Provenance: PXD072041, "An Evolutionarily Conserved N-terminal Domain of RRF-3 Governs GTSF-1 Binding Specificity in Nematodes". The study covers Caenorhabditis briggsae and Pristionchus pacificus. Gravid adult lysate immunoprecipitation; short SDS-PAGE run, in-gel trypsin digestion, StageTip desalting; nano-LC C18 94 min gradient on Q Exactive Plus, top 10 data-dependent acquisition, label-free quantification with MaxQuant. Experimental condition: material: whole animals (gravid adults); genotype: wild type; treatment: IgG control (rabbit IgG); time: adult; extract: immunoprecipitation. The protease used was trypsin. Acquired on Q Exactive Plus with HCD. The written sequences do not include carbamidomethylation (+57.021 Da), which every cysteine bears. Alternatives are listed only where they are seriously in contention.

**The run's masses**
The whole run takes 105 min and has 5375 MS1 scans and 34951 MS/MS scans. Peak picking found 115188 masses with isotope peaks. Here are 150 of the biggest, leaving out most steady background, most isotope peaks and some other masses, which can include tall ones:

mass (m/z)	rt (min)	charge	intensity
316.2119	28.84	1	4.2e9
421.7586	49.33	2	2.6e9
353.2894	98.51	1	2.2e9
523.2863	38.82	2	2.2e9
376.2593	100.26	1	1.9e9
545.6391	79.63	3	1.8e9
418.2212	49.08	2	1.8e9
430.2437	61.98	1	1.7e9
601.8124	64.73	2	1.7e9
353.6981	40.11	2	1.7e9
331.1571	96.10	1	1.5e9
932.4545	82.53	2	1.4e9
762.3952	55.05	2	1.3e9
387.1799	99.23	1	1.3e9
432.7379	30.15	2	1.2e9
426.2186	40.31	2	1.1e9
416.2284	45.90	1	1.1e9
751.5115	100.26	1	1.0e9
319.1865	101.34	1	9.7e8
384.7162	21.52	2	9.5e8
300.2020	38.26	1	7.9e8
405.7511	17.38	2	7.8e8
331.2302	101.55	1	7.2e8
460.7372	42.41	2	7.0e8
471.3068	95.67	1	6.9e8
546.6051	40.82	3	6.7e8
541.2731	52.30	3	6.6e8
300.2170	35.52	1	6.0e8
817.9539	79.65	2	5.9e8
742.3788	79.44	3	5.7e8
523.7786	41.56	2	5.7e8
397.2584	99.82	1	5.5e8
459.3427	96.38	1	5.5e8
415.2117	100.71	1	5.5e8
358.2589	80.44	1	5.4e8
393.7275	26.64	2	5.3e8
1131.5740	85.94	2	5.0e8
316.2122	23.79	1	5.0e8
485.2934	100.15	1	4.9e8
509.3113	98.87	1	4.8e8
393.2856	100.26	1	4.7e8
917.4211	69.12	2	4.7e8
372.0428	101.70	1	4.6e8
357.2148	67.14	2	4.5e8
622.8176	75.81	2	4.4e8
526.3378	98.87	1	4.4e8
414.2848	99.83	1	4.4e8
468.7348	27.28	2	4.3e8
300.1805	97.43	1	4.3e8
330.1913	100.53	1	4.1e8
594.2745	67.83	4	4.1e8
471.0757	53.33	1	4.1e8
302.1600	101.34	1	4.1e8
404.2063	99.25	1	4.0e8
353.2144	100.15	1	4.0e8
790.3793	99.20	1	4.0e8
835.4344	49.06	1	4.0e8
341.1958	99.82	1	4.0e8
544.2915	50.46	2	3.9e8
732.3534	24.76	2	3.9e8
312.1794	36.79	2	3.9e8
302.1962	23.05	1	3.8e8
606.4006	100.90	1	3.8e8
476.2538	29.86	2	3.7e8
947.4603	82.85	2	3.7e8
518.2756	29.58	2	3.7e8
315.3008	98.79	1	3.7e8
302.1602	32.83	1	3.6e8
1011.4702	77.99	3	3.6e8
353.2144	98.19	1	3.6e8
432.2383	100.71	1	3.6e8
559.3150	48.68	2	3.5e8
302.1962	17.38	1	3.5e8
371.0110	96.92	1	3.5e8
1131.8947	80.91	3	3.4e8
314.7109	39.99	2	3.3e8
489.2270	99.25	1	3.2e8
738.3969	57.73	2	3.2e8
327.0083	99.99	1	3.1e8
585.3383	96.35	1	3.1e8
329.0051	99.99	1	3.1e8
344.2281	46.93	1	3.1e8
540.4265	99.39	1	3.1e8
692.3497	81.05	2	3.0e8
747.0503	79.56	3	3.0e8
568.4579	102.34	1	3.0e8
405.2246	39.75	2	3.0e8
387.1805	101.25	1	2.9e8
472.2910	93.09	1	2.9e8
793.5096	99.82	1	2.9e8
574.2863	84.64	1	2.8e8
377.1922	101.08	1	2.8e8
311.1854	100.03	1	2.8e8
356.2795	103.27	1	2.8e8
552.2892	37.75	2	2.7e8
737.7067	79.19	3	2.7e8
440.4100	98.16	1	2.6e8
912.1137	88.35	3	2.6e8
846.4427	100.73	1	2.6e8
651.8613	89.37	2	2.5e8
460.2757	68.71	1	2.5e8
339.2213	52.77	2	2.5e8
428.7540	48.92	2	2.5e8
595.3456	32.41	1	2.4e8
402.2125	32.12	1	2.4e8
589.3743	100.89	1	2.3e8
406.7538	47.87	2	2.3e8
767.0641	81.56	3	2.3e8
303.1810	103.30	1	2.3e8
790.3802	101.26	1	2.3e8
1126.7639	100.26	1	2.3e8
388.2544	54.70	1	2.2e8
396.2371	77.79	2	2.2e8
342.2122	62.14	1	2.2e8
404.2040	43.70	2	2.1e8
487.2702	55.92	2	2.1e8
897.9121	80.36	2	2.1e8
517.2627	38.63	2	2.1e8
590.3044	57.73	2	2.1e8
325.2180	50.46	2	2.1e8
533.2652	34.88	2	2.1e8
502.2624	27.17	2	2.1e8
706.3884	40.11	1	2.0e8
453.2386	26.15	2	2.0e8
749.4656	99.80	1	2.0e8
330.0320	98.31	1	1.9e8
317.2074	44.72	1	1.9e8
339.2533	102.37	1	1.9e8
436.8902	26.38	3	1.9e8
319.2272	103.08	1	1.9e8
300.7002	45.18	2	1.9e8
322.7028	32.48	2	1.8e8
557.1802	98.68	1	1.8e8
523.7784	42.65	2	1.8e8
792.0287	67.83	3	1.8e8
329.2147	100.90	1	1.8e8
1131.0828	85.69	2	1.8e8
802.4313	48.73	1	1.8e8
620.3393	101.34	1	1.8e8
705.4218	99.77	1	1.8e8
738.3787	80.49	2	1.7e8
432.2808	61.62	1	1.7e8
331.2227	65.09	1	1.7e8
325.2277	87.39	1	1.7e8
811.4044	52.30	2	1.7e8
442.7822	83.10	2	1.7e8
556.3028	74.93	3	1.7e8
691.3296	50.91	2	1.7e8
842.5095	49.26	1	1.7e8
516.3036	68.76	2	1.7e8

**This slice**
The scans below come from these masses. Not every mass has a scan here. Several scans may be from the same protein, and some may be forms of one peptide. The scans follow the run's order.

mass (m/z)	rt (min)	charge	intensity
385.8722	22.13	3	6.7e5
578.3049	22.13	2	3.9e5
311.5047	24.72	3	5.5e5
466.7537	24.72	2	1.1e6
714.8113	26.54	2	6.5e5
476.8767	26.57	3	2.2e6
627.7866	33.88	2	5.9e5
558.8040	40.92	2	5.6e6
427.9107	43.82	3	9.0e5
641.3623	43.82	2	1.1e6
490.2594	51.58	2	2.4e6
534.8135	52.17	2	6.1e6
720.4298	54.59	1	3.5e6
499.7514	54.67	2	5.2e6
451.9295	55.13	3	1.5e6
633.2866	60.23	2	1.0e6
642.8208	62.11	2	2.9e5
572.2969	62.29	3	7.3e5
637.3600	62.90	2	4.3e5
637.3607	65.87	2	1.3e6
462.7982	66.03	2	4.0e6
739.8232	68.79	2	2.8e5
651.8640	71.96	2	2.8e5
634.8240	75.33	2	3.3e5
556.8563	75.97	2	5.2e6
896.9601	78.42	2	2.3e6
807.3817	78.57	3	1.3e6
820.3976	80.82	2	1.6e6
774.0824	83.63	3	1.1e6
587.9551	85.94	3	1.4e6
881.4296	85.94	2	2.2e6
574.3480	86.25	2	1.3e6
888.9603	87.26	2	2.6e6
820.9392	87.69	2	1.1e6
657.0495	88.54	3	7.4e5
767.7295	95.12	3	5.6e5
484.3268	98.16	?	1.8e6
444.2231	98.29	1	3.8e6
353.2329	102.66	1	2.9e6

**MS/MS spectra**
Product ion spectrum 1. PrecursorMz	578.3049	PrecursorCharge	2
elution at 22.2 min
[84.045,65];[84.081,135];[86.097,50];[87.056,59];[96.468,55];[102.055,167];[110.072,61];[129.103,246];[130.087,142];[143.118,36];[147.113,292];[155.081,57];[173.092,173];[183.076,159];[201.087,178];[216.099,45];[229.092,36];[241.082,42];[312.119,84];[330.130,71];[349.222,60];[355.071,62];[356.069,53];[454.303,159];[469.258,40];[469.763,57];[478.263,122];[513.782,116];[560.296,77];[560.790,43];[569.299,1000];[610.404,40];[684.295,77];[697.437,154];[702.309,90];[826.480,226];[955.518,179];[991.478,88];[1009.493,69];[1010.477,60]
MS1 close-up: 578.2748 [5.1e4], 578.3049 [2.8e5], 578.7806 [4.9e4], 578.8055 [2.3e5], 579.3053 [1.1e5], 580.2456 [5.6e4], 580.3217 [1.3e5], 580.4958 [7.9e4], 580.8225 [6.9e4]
Fragment ions: y1 +K at 147.113; y4 +PPL at 454.303; y5 +R at 610.404; y6 +S at 697.437; y6++ at 349.222; y7 +E at 826.480; y8 +E at 955.518; y8++ at 478.263; y9++ +A at 513.782; b2 +EA at 201.087; b3 +E at 330.130; b6 +ESR at 702.309; b9 +PPL at 1009.493; y1-H2O at 129.103; y1-NH3 at 130.087; y8-H2O++ at 469.258; b2-H2O at 183.076; b3-H2O at 312.119; b6-H2O at 684.295; b9-H2O at 991.478; a1 at 102.055; a2 at 173.092; parent-H2O++ at 569.299; immonium E-H2O at 84.045; immonium K-NH3 at 84.081; immonium L/I at 86.097
Peptide matches:
1. EAEESRPPLK | 99%
Protein: Fat-7 (WBGene00278883, A0A454Y3S3, Pristionchus pacificus)

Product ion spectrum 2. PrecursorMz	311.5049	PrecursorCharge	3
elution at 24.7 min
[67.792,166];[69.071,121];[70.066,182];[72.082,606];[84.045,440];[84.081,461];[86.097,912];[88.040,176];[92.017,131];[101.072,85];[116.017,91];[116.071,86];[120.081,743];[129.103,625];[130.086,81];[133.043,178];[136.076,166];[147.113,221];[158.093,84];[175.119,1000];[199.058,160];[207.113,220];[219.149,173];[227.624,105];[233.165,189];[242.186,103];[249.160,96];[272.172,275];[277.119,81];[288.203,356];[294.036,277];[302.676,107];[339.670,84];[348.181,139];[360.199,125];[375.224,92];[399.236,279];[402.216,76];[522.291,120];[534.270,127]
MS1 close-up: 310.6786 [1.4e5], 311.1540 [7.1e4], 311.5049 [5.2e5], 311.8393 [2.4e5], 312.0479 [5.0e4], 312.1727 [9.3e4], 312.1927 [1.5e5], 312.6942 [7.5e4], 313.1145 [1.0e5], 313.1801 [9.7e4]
Fragment ions: y1 +R at 175.119; y2 +I at 288.203; b2 +KL at 242.186; b3 +C at 402.216; y1-NH3 at 158.093; y3-NH3 at 399.236; immonium Q-NH3 at 84.045; immonium K-NH3 at 84.081; immonium L/I at 86.097; immonium D at 88.040; immonium Q at 101.072; immonium C(cam) at 133.043
Peptide matches:
1. KLCDQIR | 95%
Protein: Hydroxyacid-oxoacid transhydrogenase, mitochondrial (WBGene00095430, A0A2A6C2R1, Pristionchus pacificus)

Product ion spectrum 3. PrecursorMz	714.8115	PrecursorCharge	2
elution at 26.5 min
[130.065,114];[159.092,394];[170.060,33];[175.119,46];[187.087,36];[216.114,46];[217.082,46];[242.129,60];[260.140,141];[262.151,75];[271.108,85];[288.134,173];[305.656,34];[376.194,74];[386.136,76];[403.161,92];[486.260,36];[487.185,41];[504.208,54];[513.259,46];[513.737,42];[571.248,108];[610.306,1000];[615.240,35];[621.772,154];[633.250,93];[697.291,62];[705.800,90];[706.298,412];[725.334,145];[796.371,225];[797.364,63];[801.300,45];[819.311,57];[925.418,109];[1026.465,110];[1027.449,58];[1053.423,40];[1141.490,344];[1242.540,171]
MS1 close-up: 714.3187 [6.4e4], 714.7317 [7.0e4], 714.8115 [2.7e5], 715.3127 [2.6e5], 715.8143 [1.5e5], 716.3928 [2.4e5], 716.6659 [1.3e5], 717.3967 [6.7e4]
Fragment ions: y1 +R at 175.119; y2 +S at 262.151; y3 +N at 376.194; y4 +H at 513.259; y5 +P at 610.306; y6 +D at 725.334; y7 +A at 796.371; y8 +E at 925.418; y9 +T at 1026.465; y9++ at 513.737; y10 +D at 1141.490; y10++ at 571.248; y11 +T at 1242.540; y11++ at 621.772; b2 +WT at 288.134; b3 +D at 403.161; b4 +T at 504.208; b5 +E at 633.250; b7 +AD at 819.311; b9 +PH at 1053.423; b5-H2O at 615.240; b7-H2O at 801.300; a2 at 260.140; parent-H2O++ at 705.800; parent-NH3++ at 706.298; int TD at 217.082; immonium W at 159.092
Peptide matches:
1. WTDTEADPHNSR | 99%
Protein: Fat-7 (WBGene00278883, A0A454Y3S3, Pristionchus pacificus)

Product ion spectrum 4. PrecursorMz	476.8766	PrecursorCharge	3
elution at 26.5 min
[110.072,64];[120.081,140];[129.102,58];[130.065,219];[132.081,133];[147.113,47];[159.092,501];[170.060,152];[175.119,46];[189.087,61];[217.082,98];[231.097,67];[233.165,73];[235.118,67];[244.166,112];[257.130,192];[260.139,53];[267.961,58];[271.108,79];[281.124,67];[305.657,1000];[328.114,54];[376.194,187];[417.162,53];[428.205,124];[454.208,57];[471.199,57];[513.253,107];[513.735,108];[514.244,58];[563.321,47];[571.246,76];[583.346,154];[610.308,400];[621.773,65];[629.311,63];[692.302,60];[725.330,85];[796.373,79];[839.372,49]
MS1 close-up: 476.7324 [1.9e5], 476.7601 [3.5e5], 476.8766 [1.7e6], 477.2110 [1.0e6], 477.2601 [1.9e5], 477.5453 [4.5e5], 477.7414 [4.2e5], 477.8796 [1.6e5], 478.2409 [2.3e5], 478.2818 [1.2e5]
The same neutral mass as scan 3, at another charge and at about the same time. Recurring here: scan 3's y3, y4, y5, y6, y7, y9++, y10++ and y11++.
Fragment ions: y1 +R at 175.119; y3 +NS at 376.194; y4 +H at 513.253; y4++ at 257.130; y5 +P at 610.308; y5++ at 305.657; y6 +D at 725.330; y7 +A at 796.373; y9++ +TE at 513.735; y10++ +D at 571.246; y11++ +T at 621.773; y8-H2O++ at 454.208; a2 at 260.139; parent-NH3+++ at 471.199; int TD-CO at 189.087; int TD at 217.082; int TE at 231.097; int PH at 235.118; int DTEA at 417.162; immonium H at 110.072; immonium W at 159.092
Peptide matches:
1. WTDTEADPHNSR | 99%
Protein: Fat-7 (WBGene00278883, A0A454Y3S3, Pristionchus pacificus)

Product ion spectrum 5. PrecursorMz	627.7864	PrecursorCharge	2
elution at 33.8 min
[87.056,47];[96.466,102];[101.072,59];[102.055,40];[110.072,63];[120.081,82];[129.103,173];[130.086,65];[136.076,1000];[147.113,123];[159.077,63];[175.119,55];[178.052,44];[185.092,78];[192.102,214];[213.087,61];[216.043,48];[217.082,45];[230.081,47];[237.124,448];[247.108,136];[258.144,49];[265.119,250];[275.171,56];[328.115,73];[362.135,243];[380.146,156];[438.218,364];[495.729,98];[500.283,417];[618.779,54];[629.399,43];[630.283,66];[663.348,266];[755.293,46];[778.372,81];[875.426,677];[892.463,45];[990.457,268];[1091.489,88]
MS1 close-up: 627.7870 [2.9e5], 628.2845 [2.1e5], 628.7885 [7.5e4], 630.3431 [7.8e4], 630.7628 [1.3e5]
Fragment ions: y1 +K at 147.113; y2 +Q at 275.171; y4 +PQ at 500.283; y5 +Y at 663.348; y6 +D at 778.372; y7 +P at 875.426; y7++ at 438.218; y8 +D at 990.457; y8++ at 495.729; b2 +YT at 265.119; b3 +D at 380.146; b6 +PDY at 755.293; y1-H2O at 129.103; y1-NH3 at 130.086; y2-NH3 at 258.144; b2-H2O at 247.108; b3-H2O at 362.135; a2 at 237.124; parent-H2O++ at 618.779; int DP-CO at 185.092; int DP at 213.087; int TD at 217.082; int DPD at 328.115; immonium Q at 101.072; immonium Y at 136.076
Peptide matches:
1. YTDPDYPQQK | 99%
Protein: Hydroxyacid-oxoacid transhydrogenase, mitochondrial (WBGene00095430, A0A2A6C2R1, Pristionchus pacificus)

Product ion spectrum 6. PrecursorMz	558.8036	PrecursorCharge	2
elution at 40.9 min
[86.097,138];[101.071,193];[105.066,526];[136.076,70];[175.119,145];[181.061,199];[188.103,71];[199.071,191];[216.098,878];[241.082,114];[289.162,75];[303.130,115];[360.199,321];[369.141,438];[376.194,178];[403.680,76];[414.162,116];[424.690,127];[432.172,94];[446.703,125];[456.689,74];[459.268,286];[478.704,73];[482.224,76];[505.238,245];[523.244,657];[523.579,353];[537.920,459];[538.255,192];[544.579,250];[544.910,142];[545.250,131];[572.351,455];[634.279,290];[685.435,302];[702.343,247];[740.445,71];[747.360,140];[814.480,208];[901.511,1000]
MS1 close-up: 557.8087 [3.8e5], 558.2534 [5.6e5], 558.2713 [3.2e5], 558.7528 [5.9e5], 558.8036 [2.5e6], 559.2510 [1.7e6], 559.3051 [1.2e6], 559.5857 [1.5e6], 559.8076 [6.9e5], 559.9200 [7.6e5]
Fragment ions: y1 +R at 175.119; y3 +GQ at 360.199; y4 +V at 459.268; y5 +I at 572.351; y6 +I at 685.435; y7 +E at 814.480; y8 +S at 901.511; b2 +SQ at 216.098; b3 +S at 303.130; b4 +E at 432.172; b2-NH3 at 199.071; b4-H2O at 414.162; a2 at 188.103; immonium L/I at 86.097; immonium Q at 101.071
Peptide matches:
1. SQSEIIVGQR | 99%
Protein: Cytochrome P450 (WBGene00116554, A0A8R1UG89, Pristionchus pacificus)

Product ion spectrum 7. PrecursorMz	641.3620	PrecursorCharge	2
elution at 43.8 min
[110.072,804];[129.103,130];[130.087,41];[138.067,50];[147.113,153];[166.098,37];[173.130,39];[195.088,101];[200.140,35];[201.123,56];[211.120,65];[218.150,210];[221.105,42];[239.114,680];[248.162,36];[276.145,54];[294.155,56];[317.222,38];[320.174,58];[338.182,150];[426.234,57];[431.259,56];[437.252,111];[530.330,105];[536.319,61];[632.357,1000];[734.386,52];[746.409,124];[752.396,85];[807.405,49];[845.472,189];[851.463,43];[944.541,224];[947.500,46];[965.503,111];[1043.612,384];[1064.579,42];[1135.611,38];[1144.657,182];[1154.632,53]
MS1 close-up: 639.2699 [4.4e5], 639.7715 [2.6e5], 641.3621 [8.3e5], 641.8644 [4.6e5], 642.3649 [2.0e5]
Fragment ions: y1 +K at 147.113; y2 +A at 218.150; y3 +V at 317.222; y4 +N at 431.259; y5 +V at 530.330; y7 +TD at 746.409; y8 +V at 845.472; y9 +V at 944.541; y10 +V at 1043.612; y11 +T at 1144.657; b2 +HT at 239.114; b3 +V at 338.182; b4 +V at 437.252; b5 +V at 536.319; b7 +TD at 752.396; b8 +V at 851.463; b8++ at 426.234; b9 +N at 965.503; b10 +V at 1064.579; b11 +A at 1135.611; y1-H2O at 129.103; y1-NH3 at 130.087; y2-H2O at 200.140; y2-NH3 at 201.123; b2-H2O at 221.105; b3-H2O at 320.174; b7-H2O at 734.386; b9-H2O at 947.500; a2 at 211.120; parent-H2O++ at 632.357; immonium H at 110.072
Peptide matches:
1. HTVVVTDVNVAK | 99%
Protein: Hydroxyacid-oxoacid transhydrogenase, mitochondrial (WBGene00095430, A0A2A6C2R1, Pristionchus pacificus)

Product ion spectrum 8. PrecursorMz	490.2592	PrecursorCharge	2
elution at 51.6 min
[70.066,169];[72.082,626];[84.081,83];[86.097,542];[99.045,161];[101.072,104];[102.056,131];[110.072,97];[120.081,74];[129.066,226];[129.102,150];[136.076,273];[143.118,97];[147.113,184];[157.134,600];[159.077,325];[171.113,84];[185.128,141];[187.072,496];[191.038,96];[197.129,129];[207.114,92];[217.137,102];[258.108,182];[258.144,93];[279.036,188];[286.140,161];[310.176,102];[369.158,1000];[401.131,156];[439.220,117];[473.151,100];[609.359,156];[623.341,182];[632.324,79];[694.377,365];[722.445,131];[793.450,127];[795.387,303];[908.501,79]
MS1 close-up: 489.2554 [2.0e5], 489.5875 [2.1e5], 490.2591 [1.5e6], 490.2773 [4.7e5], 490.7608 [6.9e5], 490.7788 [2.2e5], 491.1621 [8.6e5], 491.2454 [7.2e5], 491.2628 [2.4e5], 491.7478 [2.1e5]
Fragment ions: y1 +K at 147.113; y3 +YE at 439.220; y5 +AI at 623.341; y6 +A at 694.377; y7 +V at 793.450; b2 +DA at 187.072; b3 +V at 286.140; y1-H2O at 129.102; a2 at 159.077; a3 at 258.144; int AV-CO at 143.118; int AI-CO at 157.134; int AV at 171.113; int AI at 185.128; immonium V at 72.082; immonium K-NH3 at 84.081; immonium L/I at 86.097; immonium E at 102.056; immonium Y at 136.076
Peptide matches:
1. DAVAAIYEK | 99%
Protein: Hydroxyacid-oxoacid transhydrogenase, mitochondrial (WBGene00095430, A0A2A6C2R1, Pristionchus pacificus)

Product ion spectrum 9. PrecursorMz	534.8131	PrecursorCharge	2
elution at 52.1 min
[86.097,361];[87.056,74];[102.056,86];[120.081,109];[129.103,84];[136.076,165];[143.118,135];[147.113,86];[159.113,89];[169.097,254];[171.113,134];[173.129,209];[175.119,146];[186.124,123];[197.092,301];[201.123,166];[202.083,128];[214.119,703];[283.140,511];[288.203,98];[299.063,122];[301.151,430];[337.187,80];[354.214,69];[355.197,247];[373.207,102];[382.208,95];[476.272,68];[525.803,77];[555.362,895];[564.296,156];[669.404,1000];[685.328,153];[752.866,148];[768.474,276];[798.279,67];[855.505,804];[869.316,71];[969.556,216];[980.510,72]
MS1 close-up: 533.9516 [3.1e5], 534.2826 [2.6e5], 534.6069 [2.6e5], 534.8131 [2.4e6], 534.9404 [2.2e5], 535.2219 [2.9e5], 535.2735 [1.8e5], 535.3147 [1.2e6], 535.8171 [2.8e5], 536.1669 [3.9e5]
Fragment ions: y1 +R at 175.119; y2 +I at 288.203; y5 +PGI at 555.362; y6 +N at 669.404; y7 +V at 768.474; y8 +S at 855.505; y9 +N at 969.556; b2 +VN at 214.119; b3 +S at 301.151; y9-H2O++ at 476.272; b2-NH3 at 197.092; b3-H2O at 283.140; b4-H2O at 382.208; a2 at 186.124; parent-H2O++ at 525.803; int GI-CO at 143.118; int GI at 171.113; int NS at 202.083; immonium L/I at 86.097; immonium N at 87.056
Peptide matches:
1. VNSVNPGIIR | 99%
Protein: Cytochrome P450 (WBGene00116554, A0A8R1UG89, Pristionchus pacificus)

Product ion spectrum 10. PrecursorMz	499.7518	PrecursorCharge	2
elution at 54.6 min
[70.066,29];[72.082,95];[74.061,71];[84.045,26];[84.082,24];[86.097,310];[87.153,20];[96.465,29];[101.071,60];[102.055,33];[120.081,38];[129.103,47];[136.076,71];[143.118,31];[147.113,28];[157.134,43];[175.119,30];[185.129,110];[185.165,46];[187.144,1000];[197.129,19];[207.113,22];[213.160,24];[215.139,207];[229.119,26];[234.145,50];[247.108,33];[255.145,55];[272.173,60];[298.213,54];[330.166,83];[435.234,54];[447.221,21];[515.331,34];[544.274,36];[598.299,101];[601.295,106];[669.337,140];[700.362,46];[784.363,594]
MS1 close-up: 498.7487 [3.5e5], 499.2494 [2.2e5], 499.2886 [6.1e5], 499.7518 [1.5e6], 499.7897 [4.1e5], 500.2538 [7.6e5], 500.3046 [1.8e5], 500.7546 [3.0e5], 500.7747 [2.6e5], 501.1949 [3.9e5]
Fragment ions: y1 +R at 175.119; y2 +P at 272.173; y3 +Y at 435.234; y4 +Y at 598.299; y5 +A at 669.337; y6 +D at 784.363; b2 +TL at 215.139; b3 +D at 330.166; y2-NH3 at 255.145; b2-H2O at 197.129; a1 at 74.061; a2 at 187.144; int LD at 229.119; immonium P at 70.066; immonium L/I at 86.097; immonium Y at 136.076
Peptide matches:
1. TLDAYYPR | 99%
Protein: ATP-synt_ab domain-containing protein (WBGene00108325, A0A2A6D199, Pristionchus pacificus)

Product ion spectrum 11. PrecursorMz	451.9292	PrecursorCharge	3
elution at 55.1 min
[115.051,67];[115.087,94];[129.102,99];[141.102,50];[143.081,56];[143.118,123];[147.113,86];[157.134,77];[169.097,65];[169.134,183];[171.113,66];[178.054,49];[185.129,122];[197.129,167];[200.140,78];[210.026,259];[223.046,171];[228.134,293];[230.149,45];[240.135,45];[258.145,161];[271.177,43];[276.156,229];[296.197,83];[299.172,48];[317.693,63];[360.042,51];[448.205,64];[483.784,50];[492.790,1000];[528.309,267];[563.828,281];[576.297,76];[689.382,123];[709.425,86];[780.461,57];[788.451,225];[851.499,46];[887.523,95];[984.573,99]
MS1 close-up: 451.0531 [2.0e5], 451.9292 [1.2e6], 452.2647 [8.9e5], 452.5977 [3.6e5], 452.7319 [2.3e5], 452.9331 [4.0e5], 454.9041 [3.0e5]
Fragment ions: y1 +K at 147.113; y2 +E at 276.156; y4 +GD at 448.205; y5 +K at 576.297; y6 +L at 689.382; y7 +V at 788.451; y8 +V at 887.523; y9 +P at 984.573; y9++ at 492.790; y10++ +A at 528.309; y11++ +A at 563.828; b2 +GG at 115.051; b3 +L at 228.134; b4 +A at 299.172; y1-H2O at 129.102; y2-H2O at 258.145; y9-H2O++ at 483.784; a3 at 200.140; a4 at 271.177; int AA-CO at 115.087; int AP-CO at 141.102; int AA at 143.081; int GL-CO at 143.118; int LA-CO at 157.134; int AP at 169.097; int PV-CO at 169.134; int GL at 171.113; int LA at 185.129; int PV at 197.129; int AAP at 240.135; int PVV at 296.197
Peptide matches:
1. GGLAAPVVLKGDEK | 99%
Protein: ATP-synt_ab domain-containing protein (WBGene00108325, A0A2A6D199, Pristionchus pacificus)

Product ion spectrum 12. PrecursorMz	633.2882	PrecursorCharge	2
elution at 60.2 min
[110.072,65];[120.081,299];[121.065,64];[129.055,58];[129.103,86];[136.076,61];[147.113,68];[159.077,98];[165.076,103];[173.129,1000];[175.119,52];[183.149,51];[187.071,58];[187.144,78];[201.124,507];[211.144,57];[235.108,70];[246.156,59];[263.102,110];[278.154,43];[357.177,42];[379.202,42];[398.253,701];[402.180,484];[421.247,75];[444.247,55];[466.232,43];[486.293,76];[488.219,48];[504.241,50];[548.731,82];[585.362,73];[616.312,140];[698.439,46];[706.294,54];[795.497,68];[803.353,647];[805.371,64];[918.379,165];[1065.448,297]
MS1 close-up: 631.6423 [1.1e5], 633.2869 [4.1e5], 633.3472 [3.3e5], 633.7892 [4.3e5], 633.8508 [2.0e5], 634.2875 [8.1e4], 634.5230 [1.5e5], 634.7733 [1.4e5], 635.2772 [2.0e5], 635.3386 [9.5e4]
Fragment ions: y1 +R at 175.119; y2 +A at 246.156; y4 +EE at 504.241; y6 +SD at 706.294; y7 +P at 803.353; y7++ at 402.180; y8 +D at 918.379; y9 +F at 1065.448; b2 +SI at 201.124; a2 at 173.129; int FD-CO at 235.108; int FD at 263.102; immonium F at 120.081
Peptide matches:
1. SIFDPSDEEAR | 99%
Protein: Hydroxyacid-oxoacid transhydrogenase, mitochondrial (WBGene00095430, A0A2A6C2R1, Pristionchus pacificus)

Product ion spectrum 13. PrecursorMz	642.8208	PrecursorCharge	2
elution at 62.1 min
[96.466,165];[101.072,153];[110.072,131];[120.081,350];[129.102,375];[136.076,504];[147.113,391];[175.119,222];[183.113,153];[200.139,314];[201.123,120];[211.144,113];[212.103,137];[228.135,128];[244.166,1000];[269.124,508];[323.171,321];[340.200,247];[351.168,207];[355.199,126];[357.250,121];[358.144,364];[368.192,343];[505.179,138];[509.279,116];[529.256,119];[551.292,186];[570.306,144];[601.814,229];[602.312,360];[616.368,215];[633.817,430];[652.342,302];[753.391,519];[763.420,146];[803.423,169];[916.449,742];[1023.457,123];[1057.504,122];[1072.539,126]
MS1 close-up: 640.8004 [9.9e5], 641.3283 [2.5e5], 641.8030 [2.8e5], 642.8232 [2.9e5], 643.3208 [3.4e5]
Fragment ions: y1 +K at 147.113; y2 +P at 244.166; y3 +L at 357.250; y6 +SAT at 616.368; y9 +M(ox)M(ox)F at 1057.504; y9++ at 529.256; b2 +QV at 228.135; y1-H2O at 129.102; b3-NH3 at 358.144; b4-NH3 at 505.179; b9-H2O at 1023.457; a1 at 101.072; a2 at 200.139; parent-H2O++ at 633.817; immonium F at 120.081
Peptide matches:
1. QVM(ox)M(ox)FSATLPK | 99%
Protein: RNA helicase (WBGene00112028, A0A2A6CFS0, Pristionchus pacificus)

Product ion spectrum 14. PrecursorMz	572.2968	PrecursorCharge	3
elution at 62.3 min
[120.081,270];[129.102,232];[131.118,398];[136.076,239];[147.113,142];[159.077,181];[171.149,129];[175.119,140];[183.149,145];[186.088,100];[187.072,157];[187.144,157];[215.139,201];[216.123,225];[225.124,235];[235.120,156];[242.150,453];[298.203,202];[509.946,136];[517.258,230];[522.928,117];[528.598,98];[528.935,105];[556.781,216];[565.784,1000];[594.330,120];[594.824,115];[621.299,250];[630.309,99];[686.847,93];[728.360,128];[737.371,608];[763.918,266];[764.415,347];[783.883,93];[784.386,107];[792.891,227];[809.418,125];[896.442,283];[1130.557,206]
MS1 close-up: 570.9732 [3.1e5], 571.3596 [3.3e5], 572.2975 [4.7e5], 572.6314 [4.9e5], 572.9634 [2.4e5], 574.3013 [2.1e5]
Fragment ions: y1 +R at 175.119; y7 at 809.418; y8 +S at 896.442; y9++ +H at 517.258; y10 +P at 1130.557; y10++ at 565.784; y11++ +E at 630.309; y12++ +L at 686.847; y13++ +T at 737.371; b2 +LQ at 242.150; y10-H2O++ at 556.781; y11-H2O++ at 621.299; y13-H2O++ at 728.360; y14-NH3++ at 792.891; b2-NH3 at 225.124; int SA at 159.077; int TL-CO at 187.144; int TL at 215.139; int PH at 235.120; immonium F at 120.081
Peptide matches:
1. LQTLEPHSAEFSVTR | 99%
Protein: Lon protease homolog (WBGene00282442, A0A2A6BMS4, Pristionchus pacificus)

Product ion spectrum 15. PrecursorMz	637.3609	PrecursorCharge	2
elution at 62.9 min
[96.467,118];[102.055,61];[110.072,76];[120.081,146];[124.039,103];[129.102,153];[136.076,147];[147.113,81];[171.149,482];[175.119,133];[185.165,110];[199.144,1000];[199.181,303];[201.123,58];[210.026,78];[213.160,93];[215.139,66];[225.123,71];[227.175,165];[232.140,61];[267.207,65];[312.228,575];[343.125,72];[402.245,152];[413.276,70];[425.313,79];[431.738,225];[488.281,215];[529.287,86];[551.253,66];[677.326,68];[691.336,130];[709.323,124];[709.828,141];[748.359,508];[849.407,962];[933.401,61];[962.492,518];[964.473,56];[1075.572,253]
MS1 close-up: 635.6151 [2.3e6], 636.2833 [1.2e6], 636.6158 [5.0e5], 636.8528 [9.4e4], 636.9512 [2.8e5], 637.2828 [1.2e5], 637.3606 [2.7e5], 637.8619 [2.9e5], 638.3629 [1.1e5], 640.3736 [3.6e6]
Fragment ions: y1 +R at 175.119; y2 +G at 232.140; y4 +GI at 402.245; y7 +SSD at 691.336; y8 +G at 748.359; y9 +T at 849.407; y10 +I at 962.492; y11 +L at 1075.572; b2 +VV at 199.144; b3 +L at 312.228; b4 +I at 425.313; y11-H2O++ at 529.287; a2 at 171.149; int VL-CO at 185.165; int LI-CO at 199.181; int VL at 213.160; int IT at 215.139; int LI at 227.175
Peptide matches:
1. VVLITGSSDGIGR | 99%
Protein: Cytochrome P450 (WBGene00116554, A0A8R1UG89, Pristionchus pacificus)

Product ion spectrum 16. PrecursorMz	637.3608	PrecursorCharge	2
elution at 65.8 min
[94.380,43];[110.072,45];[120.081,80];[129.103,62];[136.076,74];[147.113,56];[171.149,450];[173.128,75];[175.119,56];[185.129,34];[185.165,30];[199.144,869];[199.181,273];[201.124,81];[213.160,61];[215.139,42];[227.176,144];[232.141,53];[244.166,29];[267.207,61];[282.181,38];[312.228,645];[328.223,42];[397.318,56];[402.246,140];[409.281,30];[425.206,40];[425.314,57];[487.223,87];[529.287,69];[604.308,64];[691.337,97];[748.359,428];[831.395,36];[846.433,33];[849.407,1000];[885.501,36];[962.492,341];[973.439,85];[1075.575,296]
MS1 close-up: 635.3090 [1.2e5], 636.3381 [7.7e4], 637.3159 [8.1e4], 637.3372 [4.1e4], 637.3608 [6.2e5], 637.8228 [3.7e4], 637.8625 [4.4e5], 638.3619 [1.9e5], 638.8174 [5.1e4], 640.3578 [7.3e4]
The same precursor as scan 15, but 3 min later. Shared peaks include scan 15's y1, y2, y4, y7, y8, y9, y10 and y11.
Fragment ions: y1 +R at 175.119; y2 +G at 232.141; y4 +GI at 402.246; y6 +SD at 604.308; y7 +S at 691.337; y8 +G at 748.359; y9 +T at 849.407; y9++ at 425.206; y10 +I at 962.492; y11 +L at 1075.575; b2 +VV at 199.144; b3 +L at 312.228; b4 +I at 425.314; y9-H2O at 831.395; y11-H2O++ at 529.287; a2 at 171.149; a4 at 397.318; int VL-CO at 185.165; int LI-CO at 199.181; int VL at 213.160; int IT at 215.139; int LI at 227.176; int LIT at 328.223
Peptide matches:
1. VVLITGSSDGIGR | 99%
Protein: Cytochrome P450 (WBGene00116554, A0A8R1UG89, Pristionchus pacificus)

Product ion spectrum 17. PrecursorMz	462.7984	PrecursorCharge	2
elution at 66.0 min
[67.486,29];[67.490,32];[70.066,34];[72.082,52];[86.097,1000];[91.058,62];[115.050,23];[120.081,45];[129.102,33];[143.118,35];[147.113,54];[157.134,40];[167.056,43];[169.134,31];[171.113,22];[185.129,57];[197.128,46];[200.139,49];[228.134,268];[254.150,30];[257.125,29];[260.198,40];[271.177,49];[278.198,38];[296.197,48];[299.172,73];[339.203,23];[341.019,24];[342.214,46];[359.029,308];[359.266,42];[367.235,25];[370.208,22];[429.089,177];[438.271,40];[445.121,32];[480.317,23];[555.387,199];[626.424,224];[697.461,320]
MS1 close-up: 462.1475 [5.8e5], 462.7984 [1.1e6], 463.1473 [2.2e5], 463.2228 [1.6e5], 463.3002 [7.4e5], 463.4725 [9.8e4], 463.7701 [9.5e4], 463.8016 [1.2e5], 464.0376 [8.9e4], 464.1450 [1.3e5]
Compared with scan 11, this peptide measures about 429.18 Da lighter. The peaks in common include that scan's b2, b3, b4 and y1. Moved by the same mass, divided by the ion's charge: that scan's y6 to 260.198 (y2 here), y7 to 359.266 (y3 here), y9 to 555.387 (y5 here), y9++ to 278.198 (y5++ here).
Fragment ions: y1 +K at 147.113; y2 +L at 260.198; y3 +V at 359.266; y5 +PV at 555.387; y5++ at 278.198; y6 +A at 626.424; y7 +A at 697.461; b2 +GG at 115.050; b3 +L at 228.134; b4 +A at 299.172; b5 +A at 370.208; y1-H2O at 129.102; a3 at 200.139; a4 at 271.177; a5 at 342.214; int GL-CO at 143.118; int LA-CO at 157.134; int PV-CO at 169.134; int GL at 171.113; int LA at 185.129; int PV at 197.128; int PVV at 296.197; int AAPV at 339.203; int APVV at 367.235; immonium P at 70.066; immonium V at 72.082; immonium L/I at 86.097
Peptide matches:
1. GGLAAPVVLK | 99%
Protein: ATP-synt_ab domain-containing protein (WBGene00108325, A0A2A6D199, Pristionchus pacificus)

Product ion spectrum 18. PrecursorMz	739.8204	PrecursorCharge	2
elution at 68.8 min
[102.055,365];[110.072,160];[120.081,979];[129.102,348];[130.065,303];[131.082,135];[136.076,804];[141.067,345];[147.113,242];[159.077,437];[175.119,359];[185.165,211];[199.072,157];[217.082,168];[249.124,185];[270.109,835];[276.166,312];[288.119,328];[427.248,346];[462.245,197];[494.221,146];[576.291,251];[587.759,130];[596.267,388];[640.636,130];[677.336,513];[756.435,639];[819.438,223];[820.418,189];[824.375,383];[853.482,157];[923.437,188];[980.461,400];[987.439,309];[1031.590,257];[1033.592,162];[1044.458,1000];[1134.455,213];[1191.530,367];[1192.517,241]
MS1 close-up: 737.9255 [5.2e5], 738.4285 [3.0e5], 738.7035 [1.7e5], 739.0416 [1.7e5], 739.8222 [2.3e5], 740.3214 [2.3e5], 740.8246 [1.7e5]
Fragment ions: y1 +R at 175.119; y2 +T at 276.166; y3 +W at 462.245; y4 +N at 576.291; y5 +T at 677.336; y6 +M(ox) at 824.375; y7 +Y at 987.439; y7++ at 494.221; y8 +G at 1044.458; y9 +F at 1191.530; y9++ at 596.267; b2 +AS at 159.077; b3 +E at 288.119; y7-CH4SO at 923.437; y8-CH4SO at 980.461; y9-NH3++ at 587.759; b2-H2O at 141.067; b3-H2O at 270.109; a2 at 131.082; int SE-H2O at 199.072; int SE at 217.082; immonium E at 102.055; immonium F at 120.081; immonium Y at 136.076
Peptide matches:
1. ASEFGYM(ox)TNWTR | 99%
Protein: Fat-7 (WBGene00278883, A0A454Y3S3, Pristionchus pacificus)

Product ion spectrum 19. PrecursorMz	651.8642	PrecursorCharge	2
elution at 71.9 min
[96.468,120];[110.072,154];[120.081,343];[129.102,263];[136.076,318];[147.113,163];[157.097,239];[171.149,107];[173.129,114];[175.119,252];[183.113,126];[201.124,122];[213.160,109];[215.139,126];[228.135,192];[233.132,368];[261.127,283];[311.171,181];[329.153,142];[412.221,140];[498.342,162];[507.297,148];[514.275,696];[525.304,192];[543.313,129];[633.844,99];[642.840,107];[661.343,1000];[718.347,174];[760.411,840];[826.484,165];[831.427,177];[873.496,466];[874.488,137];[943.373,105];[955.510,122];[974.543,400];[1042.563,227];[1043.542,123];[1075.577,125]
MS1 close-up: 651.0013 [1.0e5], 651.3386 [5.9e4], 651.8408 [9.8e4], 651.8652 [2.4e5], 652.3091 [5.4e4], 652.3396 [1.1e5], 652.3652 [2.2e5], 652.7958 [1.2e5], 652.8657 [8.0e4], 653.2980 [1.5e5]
Fragment ions: y1 +R at 175.119; y5 at 514.275; y6 +F at 661.343; y7 +V at 760.411; y8 +L at 873.496; y9 +T at 974.543; b2 +VG at 157.097; b3 +A at 228.135; b6 +TTL at 543.313; y3-NH3 at 329.153; b4-H2O at 311.171; b5-H2O at 412.221; b6-H2O at 525.304; a2 at 129.102; int LV at 213.160; int TL at 215.139; immonium F at 120.081
Peptide matches:
1. VGATTLVFPAGNR | 99%
Protein: Lon protease homolog (WBGene00282442, A0A2A6BMS4, Pristionchus pacificus)

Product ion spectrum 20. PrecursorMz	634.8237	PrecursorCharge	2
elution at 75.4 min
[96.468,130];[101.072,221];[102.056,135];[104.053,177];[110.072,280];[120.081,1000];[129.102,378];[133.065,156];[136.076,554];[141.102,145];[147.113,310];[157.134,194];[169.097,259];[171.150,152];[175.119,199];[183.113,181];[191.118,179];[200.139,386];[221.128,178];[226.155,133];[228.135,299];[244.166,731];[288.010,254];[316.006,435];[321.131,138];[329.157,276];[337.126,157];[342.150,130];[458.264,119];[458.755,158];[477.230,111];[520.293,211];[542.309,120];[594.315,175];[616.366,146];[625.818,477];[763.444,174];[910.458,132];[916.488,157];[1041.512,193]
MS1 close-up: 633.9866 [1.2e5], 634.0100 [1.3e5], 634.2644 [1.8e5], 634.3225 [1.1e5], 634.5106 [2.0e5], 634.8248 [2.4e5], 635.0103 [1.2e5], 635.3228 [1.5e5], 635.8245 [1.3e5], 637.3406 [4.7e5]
Against scan 13, this peptide measures about 15.99 Da lighter. Recurring here: scan 13's b2, y1, y2 and y6. Moved by the same mass: that scan's y9 to 1041.512.
Fragment ions: y1 +K at 147.113; y2 +P at 244.166; y6 at 616.366; y9 +MM(ox)F at 1041.512; b2 +QV at 228.135; y1-H2O at 129.102; y2-H2O at 226.155; b3-NH3 at 342.150; a1 at 101.072; a2 at 200.139; parent-H2O++ at 625.818; immonium M at 104.053; immonium F at 120.081
Peptide matches:
1. QVMM(ox)FSATLPK | 99%
Protein: RNA helicase (WBGene00112028, A0A2A6CFS0, Pristionchus pacificus)

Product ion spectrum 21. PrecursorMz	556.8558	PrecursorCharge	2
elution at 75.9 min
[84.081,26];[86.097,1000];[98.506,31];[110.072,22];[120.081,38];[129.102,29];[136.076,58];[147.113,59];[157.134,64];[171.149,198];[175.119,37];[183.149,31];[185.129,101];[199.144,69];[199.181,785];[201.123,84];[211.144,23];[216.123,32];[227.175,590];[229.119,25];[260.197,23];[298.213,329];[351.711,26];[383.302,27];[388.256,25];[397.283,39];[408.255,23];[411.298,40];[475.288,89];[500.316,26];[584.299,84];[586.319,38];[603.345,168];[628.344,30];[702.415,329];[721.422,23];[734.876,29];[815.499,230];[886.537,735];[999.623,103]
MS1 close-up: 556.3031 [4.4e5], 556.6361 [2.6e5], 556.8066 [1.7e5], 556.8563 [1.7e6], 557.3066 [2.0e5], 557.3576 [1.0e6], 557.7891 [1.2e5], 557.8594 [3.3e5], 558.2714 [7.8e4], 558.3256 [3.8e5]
Fragment ions: y1 +K at 147.113; y2 +L at 260.197; y4 +GA at 388.256; y5 +S at 475.288; y6 +Q at 603.345; y7 +V at 702.415; y7++ at 351.711; y8 +L at 815.499; y8++ at 408.255; y9 +A at 886.537; y10 +L at 999.623; y10++ at 500.316; b2 +IL at 227.175; b3 +A at 298.213; b4 +L at 411.298; y1-H2O at 129.102; y6-NH3 at 586.319; a2 at 199.181; a4 at 383.302; int LA-CO at 157.134; int LA at 185.129; int LALV at 397.283; immonium K-NH3 at 84.081; immonium L/I at 86.097
Peptide matches:
1. ILALVQSGALK | 99%
Protein: RNA helicase (WBGene00112028, A0A2A6CFS0, Pristionchus pacificus)

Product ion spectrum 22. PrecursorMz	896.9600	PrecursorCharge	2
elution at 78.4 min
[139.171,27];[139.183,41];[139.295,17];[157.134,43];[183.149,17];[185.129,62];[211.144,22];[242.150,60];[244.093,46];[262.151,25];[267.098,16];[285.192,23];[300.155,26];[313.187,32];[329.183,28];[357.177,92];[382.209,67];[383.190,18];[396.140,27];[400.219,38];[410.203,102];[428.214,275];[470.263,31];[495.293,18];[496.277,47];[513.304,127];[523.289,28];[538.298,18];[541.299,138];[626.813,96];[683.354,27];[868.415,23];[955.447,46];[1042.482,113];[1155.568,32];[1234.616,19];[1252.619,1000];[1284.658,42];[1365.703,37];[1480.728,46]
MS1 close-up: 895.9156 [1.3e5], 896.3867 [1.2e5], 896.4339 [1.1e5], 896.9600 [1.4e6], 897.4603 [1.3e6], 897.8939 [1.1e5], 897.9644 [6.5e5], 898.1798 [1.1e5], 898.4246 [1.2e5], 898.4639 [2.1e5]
Fragment ions: y2 +SR at 262.151; y4 +YI at 538.298; y7 +SNE at 868.415; y8 +S at 955.447; y9 +S at 1042.482; y10 +I at 1155.568; y11 +P at 1252.619; y11++ at 626.813; y12 +I at 1365.703; y12++ at 683.354; y13 +D at 1480.728; b2 +AL at 185.129; b3 +G at 242.150; b4 +A at 313.187; b5 +D at 428.214; b6 +I at 541.299; y11-H2O at 1234.616; b5-H2O at 410.203; b6-H2O at 523.289; a2 at 157.134; a4 at 285.192; a5 at 400.219; a6 at 513.304; int IP-CO at 183.149; int IP at 211.144; int NE at 244.093; int ADI at 300.155; int LGAD at 357.177
Peptide matches:
1. ALGADIPISSSNEYISR | 99%
Protein: Hydroxyacid-oxoacid transhydrogenase, mitochondrial (WBGene00095430, A0A2A6C2R1, Pristionchus pacificus)

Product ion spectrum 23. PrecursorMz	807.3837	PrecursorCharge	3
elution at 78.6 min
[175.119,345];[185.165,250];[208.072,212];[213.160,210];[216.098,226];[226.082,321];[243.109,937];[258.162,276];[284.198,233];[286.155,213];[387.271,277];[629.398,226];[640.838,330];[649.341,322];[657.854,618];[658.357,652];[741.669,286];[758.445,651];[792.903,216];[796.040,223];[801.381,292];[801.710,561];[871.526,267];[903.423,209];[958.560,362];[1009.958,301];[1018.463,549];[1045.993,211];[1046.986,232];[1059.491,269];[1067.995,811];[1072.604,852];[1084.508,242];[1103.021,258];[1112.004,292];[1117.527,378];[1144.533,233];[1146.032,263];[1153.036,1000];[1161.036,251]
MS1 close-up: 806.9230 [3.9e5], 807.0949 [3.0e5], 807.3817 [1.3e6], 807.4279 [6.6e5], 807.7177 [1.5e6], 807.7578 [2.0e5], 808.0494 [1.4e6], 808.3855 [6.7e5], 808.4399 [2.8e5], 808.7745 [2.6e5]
Fragment ions: nothing assigned
Peptide matches: no confident match

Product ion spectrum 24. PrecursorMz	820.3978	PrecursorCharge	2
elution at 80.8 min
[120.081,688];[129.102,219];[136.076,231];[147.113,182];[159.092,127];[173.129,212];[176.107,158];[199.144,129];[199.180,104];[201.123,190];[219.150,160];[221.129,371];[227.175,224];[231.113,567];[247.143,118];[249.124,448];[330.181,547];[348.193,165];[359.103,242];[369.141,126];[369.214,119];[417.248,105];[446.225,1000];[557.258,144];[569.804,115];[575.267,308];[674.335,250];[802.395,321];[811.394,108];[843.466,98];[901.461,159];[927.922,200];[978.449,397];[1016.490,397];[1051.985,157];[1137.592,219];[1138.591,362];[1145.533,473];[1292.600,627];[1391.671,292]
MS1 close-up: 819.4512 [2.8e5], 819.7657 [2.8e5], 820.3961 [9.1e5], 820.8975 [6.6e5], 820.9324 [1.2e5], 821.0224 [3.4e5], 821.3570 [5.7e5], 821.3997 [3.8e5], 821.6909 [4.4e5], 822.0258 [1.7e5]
Fragment ions: y1 +K at 147.113; y4 +PSD at 446.225; y5 +E at 575.267; y6 +V at 674.335; y7 +Q at 802.395; y8 +V at 901.461; y9 +D at 1016.490; y10 +E at 1145.533; y11 +F at 1292.600; y12 +V at 1391.671; b2 +FT at 249.124; b3 +V at 348.193; y1-H2O at 129.102; y5-H2O at 557.258; b2-H2O at 231.113; b3-H2O at 330.181; a2 at 221.129; parent-H2O++ at 811.394; int TV-CO at 173.129; int TV at 201.123; int VF-CO at 219.150; int VF at 247.143; immonium F at 120.081
Peptide matches:
1. FTVFEDVQVEPSDK | 99%
Protein: Hydroxyacid-oxoacid transhydrogenase, mitochondrial (WBGene00095430, A0A2A6C2R1, Pristionchus pacificus)

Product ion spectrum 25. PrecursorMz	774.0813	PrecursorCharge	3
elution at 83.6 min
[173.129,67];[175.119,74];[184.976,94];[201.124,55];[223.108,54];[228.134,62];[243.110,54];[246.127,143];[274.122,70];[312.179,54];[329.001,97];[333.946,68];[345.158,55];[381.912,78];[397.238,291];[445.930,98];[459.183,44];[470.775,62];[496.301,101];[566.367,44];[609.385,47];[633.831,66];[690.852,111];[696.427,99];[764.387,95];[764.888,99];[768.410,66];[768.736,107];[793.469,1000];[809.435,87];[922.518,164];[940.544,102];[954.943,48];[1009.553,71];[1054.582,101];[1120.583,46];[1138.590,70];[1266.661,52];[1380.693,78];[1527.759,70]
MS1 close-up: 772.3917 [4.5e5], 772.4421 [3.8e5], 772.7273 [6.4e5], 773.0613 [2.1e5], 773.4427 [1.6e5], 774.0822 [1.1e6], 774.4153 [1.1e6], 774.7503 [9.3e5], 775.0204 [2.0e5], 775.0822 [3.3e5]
Fragment ions: y1 +R at 175.119; y2 +H at 312.179; y4 +AI at 496.301; y5 +I at 609.385; y7 +PS at 793.469; y7++ at 397.238; y8 +F at 940.544; y8++ at 470.775; y9 +N at 1054.582; b2 +CI at 274.122; b3 +A at 345.158; b7 at 809.435; b8 +L at 922.518; b9 +S at 1009.553; b10 +E at 1138.590; b11 +Q at 1266.661; b11++ at 633.831; b12 +N at 1380.693; b12++ at 690.852; b13 +F at 1527.759; b13++ at 764.387; b10-H2O at 1120.583; a2 at 246.127; parent-NH3+++ at 768.410; int LS-CO at 173.129; int LS at 201.124; int QN at 243.110; int SEQN at 459.183; b13++ isotope at 764.888
Peptide matches:
1. CIALHTLLSEQNFPSIAIHR | 99%
Protein: RNA helicase (WBGene00112028, A0A2A6CFS0, Pristionchus pacificus)

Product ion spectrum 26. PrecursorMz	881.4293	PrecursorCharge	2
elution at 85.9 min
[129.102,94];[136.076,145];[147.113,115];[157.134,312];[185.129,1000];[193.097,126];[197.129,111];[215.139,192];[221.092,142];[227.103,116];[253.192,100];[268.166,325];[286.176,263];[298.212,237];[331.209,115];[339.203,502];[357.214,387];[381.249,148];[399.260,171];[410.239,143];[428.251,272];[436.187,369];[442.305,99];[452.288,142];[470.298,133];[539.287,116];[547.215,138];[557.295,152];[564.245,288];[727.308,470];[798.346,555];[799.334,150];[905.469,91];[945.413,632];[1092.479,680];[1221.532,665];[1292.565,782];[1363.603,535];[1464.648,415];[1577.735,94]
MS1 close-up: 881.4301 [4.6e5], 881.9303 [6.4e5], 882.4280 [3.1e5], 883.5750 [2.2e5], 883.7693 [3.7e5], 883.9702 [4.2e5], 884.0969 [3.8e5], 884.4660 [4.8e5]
Fragment ions: y1 +K at 147.113; y3 +CE at 436.187; y4 +Q at 564.245; y5 +Y at 727.308; y6 +A at 798.346; y7 +F at 945.413; y8 +F at 1092.479; y9 +E at 1221.532; y10 +A at 1292.565; y11 +A at 1363.603; y12 +T at 1464.648; y13 +L at 1577.735; b2 +IA at 185.129; b3 +L at 298.212; b4 +T at 399.260; b5 +A at 470.298; y1-H2O at 129.102; y4-NH3 at 547.215; b4-H2O at 381.249; b5-H2O at 452.288; a2 at 157.134; a5 at 442.305; int LT-H2O at 197.129; int LT at 215.139; int ALT-H2O at 268.166; int ALT at 286.176; int ALTA at 357.214; immonium Y at 136.076
Peptide matches:
1. IALTAAEFFAYQCEK | 99%
Protein: ATP-synt_ab domain-containing protein (WBGene00108325, A0A2A6D199, Pristionchus pacificus)

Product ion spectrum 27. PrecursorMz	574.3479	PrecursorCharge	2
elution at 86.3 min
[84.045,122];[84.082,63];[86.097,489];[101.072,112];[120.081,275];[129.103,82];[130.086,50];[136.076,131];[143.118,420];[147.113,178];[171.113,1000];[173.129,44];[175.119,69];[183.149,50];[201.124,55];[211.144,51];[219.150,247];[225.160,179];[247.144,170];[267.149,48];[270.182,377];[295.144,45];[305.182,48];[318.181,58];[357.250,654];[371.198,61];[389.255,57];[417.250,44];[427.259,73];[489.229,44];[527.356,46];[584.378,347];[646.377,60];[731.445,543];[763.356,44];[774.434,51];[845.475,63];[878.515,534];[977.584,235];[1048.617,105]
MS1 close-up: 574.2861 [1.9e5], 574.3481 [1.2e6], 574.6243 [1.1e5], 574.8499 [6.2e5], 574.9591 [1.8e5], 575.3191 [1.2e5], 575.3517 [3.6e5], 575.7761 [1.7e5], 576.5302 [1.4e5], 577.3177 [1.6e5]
Fragment ions: y1 +K at 147.113; y3 +PI at 357.250; y5 +GI at 527.356; y6 +G at 584.378; y7 +F at 731.445; y8 +F at 878.515; y9 +V at 977.584; y10 +A at 1048.617; b2 +VA at 171.113; b3 +V at 270.182; b4 +F at 417.250; y1-H2O at 129.103; y1-NH3 at 130.086; a2 at 143.118; a4 at 389.255; int IP-CO at 183.149; int IP at 211.144; int VF-CO at 219.150; int VF at 247.144; int FF-CO at 267.149; int FF at 295.144; int AVF at 318.181; immonium K-NH3 at 84.082; immonium L/I at 86.097; immonium F at 120.081
Peptide matches:
1. VAVFFGGIPIK | 99%
Protein: RNA helicase (WBGene00112028, A0A2A6CFS0, Pristionchus pacificus)

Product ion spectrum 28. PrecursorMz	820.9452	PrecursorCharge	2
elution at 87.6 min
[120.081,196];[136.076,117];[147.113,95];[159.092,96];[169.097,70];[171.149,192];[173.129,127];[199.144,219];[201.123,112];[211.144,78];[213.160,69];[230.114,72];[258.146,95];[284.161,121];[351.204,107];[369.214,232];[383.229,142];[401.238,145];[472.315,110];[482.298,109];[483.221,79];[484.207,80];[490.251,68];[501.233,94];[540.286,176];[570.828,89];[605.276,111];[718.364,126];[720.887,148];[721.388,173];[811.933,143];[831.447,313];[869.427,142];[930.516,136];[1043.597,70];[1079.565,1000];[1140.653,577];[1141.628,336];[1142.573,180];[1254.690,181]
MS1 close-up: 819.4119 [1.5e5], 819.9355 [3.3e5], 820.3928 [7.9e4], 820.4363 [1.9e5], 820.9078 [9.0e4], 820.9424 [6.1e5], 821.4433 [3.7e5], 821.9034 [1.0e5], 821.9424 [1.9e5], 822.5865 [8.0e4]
Fragment ions: y1 +K at 147.113; y4 +EVD at 490.251; y5 +D at 605.276; y6 +I at 718.364; y7 +L at 831.447; y8 +V at 930.516; y9 +L at 1043.597; y10 +P at 1140.653; y10++ at 570.828; y11 +N at 1254.690; b3 +VGT at 258.146; b5 +EN at 501.233; b5-H2O at 483.221; b5-NH3 at 484.207; parent-H2O++ at 811.933
Peptide matches:
1. VGTENPLVLIDEVDK | 98%
Protein: Lon protease homolog (WBGene00282442, A0A2A6BMS4, Pristionchus pacificus)

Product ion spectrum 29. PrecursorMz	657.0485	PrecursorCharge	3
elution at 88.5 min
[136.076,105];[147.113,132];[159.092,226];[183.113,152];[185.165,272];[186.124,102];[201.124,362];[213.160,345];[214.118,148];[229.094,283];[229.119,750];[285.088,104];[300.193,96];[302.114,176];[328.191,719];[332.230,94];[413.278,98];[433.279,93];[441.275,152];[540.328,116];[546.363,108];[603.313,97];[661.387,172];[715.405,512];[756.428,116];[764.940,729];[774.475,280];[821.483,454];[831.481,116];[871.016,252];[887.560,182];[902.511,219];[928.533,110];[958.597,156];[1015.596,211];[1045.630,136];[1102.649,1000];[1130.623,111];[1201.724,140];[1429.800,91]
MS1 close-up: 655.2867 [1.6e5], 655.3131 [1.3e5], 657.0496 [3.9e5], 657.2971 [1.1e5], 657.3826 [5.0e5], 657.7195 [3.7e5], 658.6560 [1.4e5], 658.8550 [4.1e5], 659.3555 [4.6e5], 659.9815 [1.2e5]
Fragment ions: y1 +K at 147.113; y3 +GK at 332.230; y4 +T at 433.279; y5 +L at 546.363; y6 +D at 661.387; y7 +I at 774.475; y8 +I at 887.560; y9 +A at 958.597; y10 +S at 1045.630; y11 +G at 1102.649; y12 +V at 1201.724; y14 +NN at 1429.800; y14++ at 715.405; y15++ +V at 764.940; y16++ +L at 821.483; y17++ +V at 871.016; y18++ +D at 928.533; b2 +LD at 229.119; b3 +V at 328.191; b4 +L at 441.275; y15-NH3++ at 756.428; a2 at 201.124; a3 at 300.193; a4 at 413.278; int VL-CO at 185.165; int GK at 186.124; int VL at 213.160; int VN at 214.118; int NN at 229.094
Peptide matches:
1. LDVLVNNVGSAIIDLTGKK | 99%
Protein: Cytochrome P450 (WBGene00116554, A0A8R1UG89, Pristionchus pacificus)

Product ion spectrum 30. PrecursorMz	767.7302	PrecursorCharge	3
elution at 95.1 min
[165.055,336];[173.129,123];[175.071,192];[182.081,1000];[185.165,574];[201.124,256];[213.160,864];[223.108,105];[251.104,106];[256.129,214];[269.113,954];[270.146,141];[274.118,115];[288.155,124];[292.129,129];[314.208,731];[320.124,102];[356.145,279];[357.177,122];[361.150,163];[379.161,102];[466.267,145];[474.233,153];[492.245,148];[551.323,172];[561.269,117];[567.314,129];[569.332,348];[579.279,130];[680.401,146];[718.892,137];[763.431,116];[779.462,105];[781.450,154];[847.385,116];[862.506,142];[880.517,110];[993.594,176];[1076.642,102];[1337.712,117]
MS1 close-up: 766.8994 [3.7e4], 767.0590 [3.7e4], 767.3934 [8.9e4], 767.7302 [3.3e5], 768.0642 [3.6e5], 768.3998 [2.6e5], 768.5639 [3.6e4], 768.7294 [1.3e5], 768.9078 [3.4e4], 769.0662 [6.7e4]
Fragment ions: y1 +Y at 182.081; y2 +S at 269.113; y3 +S at 356.145; y8 at 847.385; b2 +LV at 213.160; b3 +T at 314.208; b8 at 779.462; b9 +T at 880.517; b10 +L at 993.594; y2-H2O at 251.104; b9-H2O at 862.506; b11-H2O at 1076.642; b13-H2O at 1337.712; a2 at 185.165; int VT-CO at 173.129; int SS at 175.071; int VT at 201.124; int TPG at 256.129; int TVS-H2O at 270.146; int SGF-H2O at 274.118; int TVS at 288.155; int SGF at 292.129; int SGFS at 379.161; int PTPGL at 466.267; int PTPGLT at 567.314
Peptide matches:
1. LVTPTPGLTLTCTVSGFSLSSY | 85%
2. another sequence or form | 15%

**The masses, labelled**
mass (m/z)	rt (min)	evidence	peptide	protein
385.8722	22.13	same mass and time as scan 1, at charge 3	EAEESRPPLK	Fat-7 (A0A454Y3S3)
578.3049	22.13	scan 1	EAEESRPPLK	Fat-7 (A0A454Y3S3)
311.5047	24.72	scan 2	KLCDQIR	Hydroxyacid-oxoacid transhydrogenase, mitochondrial (A0A2A6C2R1)
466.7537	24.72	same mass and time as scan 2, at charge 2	KLCDQIR	Hydroxyacid-oxoacid transhydrogenase, mitochondrial (A0A2A6C2R1)
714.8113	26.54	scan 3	WTDTEADPHNSR	Fat-7 (A0A454Y3S3)
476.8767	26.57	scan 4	WTDTEADPHNSR	Fat-7 (A0A454Y3S3)
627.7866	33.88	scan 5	YTDPDYPQQK	Hydroxyacid-oxoacid transhydrogenase, mitochondrial (A0A2A6C2R1)
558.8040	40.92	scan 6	SQSEIIVGQR	Cytochrome P450 (A0A8R1UG89)
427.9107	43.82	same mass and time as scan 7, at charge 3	HTVVVTDVNVAK	Hydroxyacid-oxoacid transhydrogenase, mitochondrial (A0A2A6C2R1)
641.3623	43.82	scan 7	HTVVVTDVNVAK	Hydroxyacid-oxoacid transhydrogenase, mitochondrial (A0A2A6C2R1)
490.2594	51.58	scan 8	DAVAAIYEK	Hydroxyacid-oxoacid transhydrogenase, mitochondrial (A0A2A6C2R1)
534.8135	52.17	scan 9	VNSVNPGIIR	Cytochrome P450 (A0A8R1UG89)
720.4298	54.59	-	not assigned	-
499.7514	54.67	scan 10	TLDAYYPR	ATP-synt_ab domain-containing protein (A0A2A6D199)
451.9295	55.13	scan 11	GGLAAPVVLKGDEK	ATP-synt_ab domain-containing protein (A0A2A6D199)
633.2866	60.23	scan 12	SIFDPSDEEAR	Hydroxyacid-oxoacid transhydrogenase, mitochondrial (A0A2A6C2R1)
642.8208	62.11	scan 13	QVM(ox)M(ox)FSATLPK	RNA helicase (A0A2A6CFS0)
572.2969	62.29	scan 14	LQTLEPHSAEFSVTR	Lon protease homolog (A0A2A6BMS4)
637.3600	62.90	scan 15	VVLITGSSDGIGR	Cytochrome P450 (A0A8R1UG89)
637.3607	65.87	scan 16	VVLITGSSDGIGR	Cytochrome P450 (A0A8R1UG89)
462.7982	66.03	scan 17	GGLAAPVVLK	ATP-synt_ab domain-containing protein (A0A2A6D199)
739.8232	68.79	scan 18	ASEFGYM(ox)TNWTR	Fat-7 (A0A454Y3S3)
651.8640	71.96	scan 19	VGATTLVFPAGNR	Lon protease homolog (A0A2A6BMS4)
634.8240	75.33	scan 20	QVMM(ox)FSATLPK	RNA helicase (A0A2A6CFS0)
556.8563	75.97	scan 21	ILALVQSGALK	RNA helicase (A0A2A6CFS0)
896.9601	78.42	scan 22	ALGADIPISSSNEYISR	Hydroxyacid-oxoacid transhydrogenase, mitochondrial (A0A2A6C2R1)
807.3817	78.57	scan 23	not assigned	-
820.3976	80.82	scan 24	FTVFEDVQVEPSDK	Hydroxyacid-oxoacid transhydrogenase, mitochondrial (A0A2A6C2R1)
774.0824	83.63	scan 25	CIALHTLLSEQNFPSIAIHR	RNA helicase (A0A2A6CFS0)
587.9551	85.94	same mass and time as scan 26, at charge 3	IALTAAEFFAYQCEK	ATP-synt_ab domain-containing protein (A0A2A6D199)
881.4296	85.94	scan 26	IALTAAEFFAYQCEK	ATP-synt_ab domain-containing protein (A0A2A6D199)
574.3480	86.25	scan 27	VAVFFGGIPIK	RNA helicase (A0A2A6CFS0)
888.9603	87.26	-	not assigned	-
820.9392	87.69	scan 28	VGTENPLVLIDEVDK	Lon protease homolog (A0A2A6BMS4)
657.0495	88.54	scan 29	LDVLVNNVGSAIIDLTGKK	Cytochrome P450 (A0A8R1UG89)
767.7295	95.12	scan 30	LVTPTPGLTLTCTVSGFSLSSY	-
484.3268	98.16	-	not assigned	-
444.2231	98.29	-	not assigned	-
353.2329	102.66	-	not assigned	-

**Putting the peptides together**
- Scans 1, 3, 4 and 18: 3 peptides of Fat-7 (WBGene00278883, A0A454Y3S3, Pristionchus pacificus). These scans cover residues 32-41, 135-146 and 282-293 of its 334 residues.
- Scans 2, 5, 7, 8, 12, 22 and 24: 7 peptides of Hydroxyacid-oxoacid transhydrogenase, mitochondrial (WBGene00095430, A0A2A6C2R1, Pristionchus pacificus). These scans cover residues 38-49, 67-80, 260-270, 306-315, 349-372 and 412-420 of its 425 residues.
- Scans 6, 9, 15, 16 and 29: 4 peptides of Cytochrome P450 (WBGene00116554, A0A8R1UG89, Pristionchus pacificus). These scans cover residues 985-997, 1064-1082, 1163-1172 and 1222-1231 of its 1249 residues.
- Scans 10, 11, 17 and 26: 4 peptides of ATP-synt_ab domain-containing protein (WBGene00108325, A0A2A6D199, Pristionchus pacificus). These scans cover residues 24-38 and 246-267 of its 269 residues.
- Scans 13, 20, 21, 25 and 27: 4 peptides of RNA helicase (WBGene00112028, A0A2A6CFS0, Pristionchus pacificus). These scans cover residues 173-183, 204-214, 251-261 and 381-400 of its 1088 residues.
- Scans 14, 19 and 28: 3 peptides of Lon protease homolog (WBGene00282442, A0A2A6BMS4, Pristionchus pacificus). These scans cover residues 194-208, 341-355 and 678-690 of its 926 residues.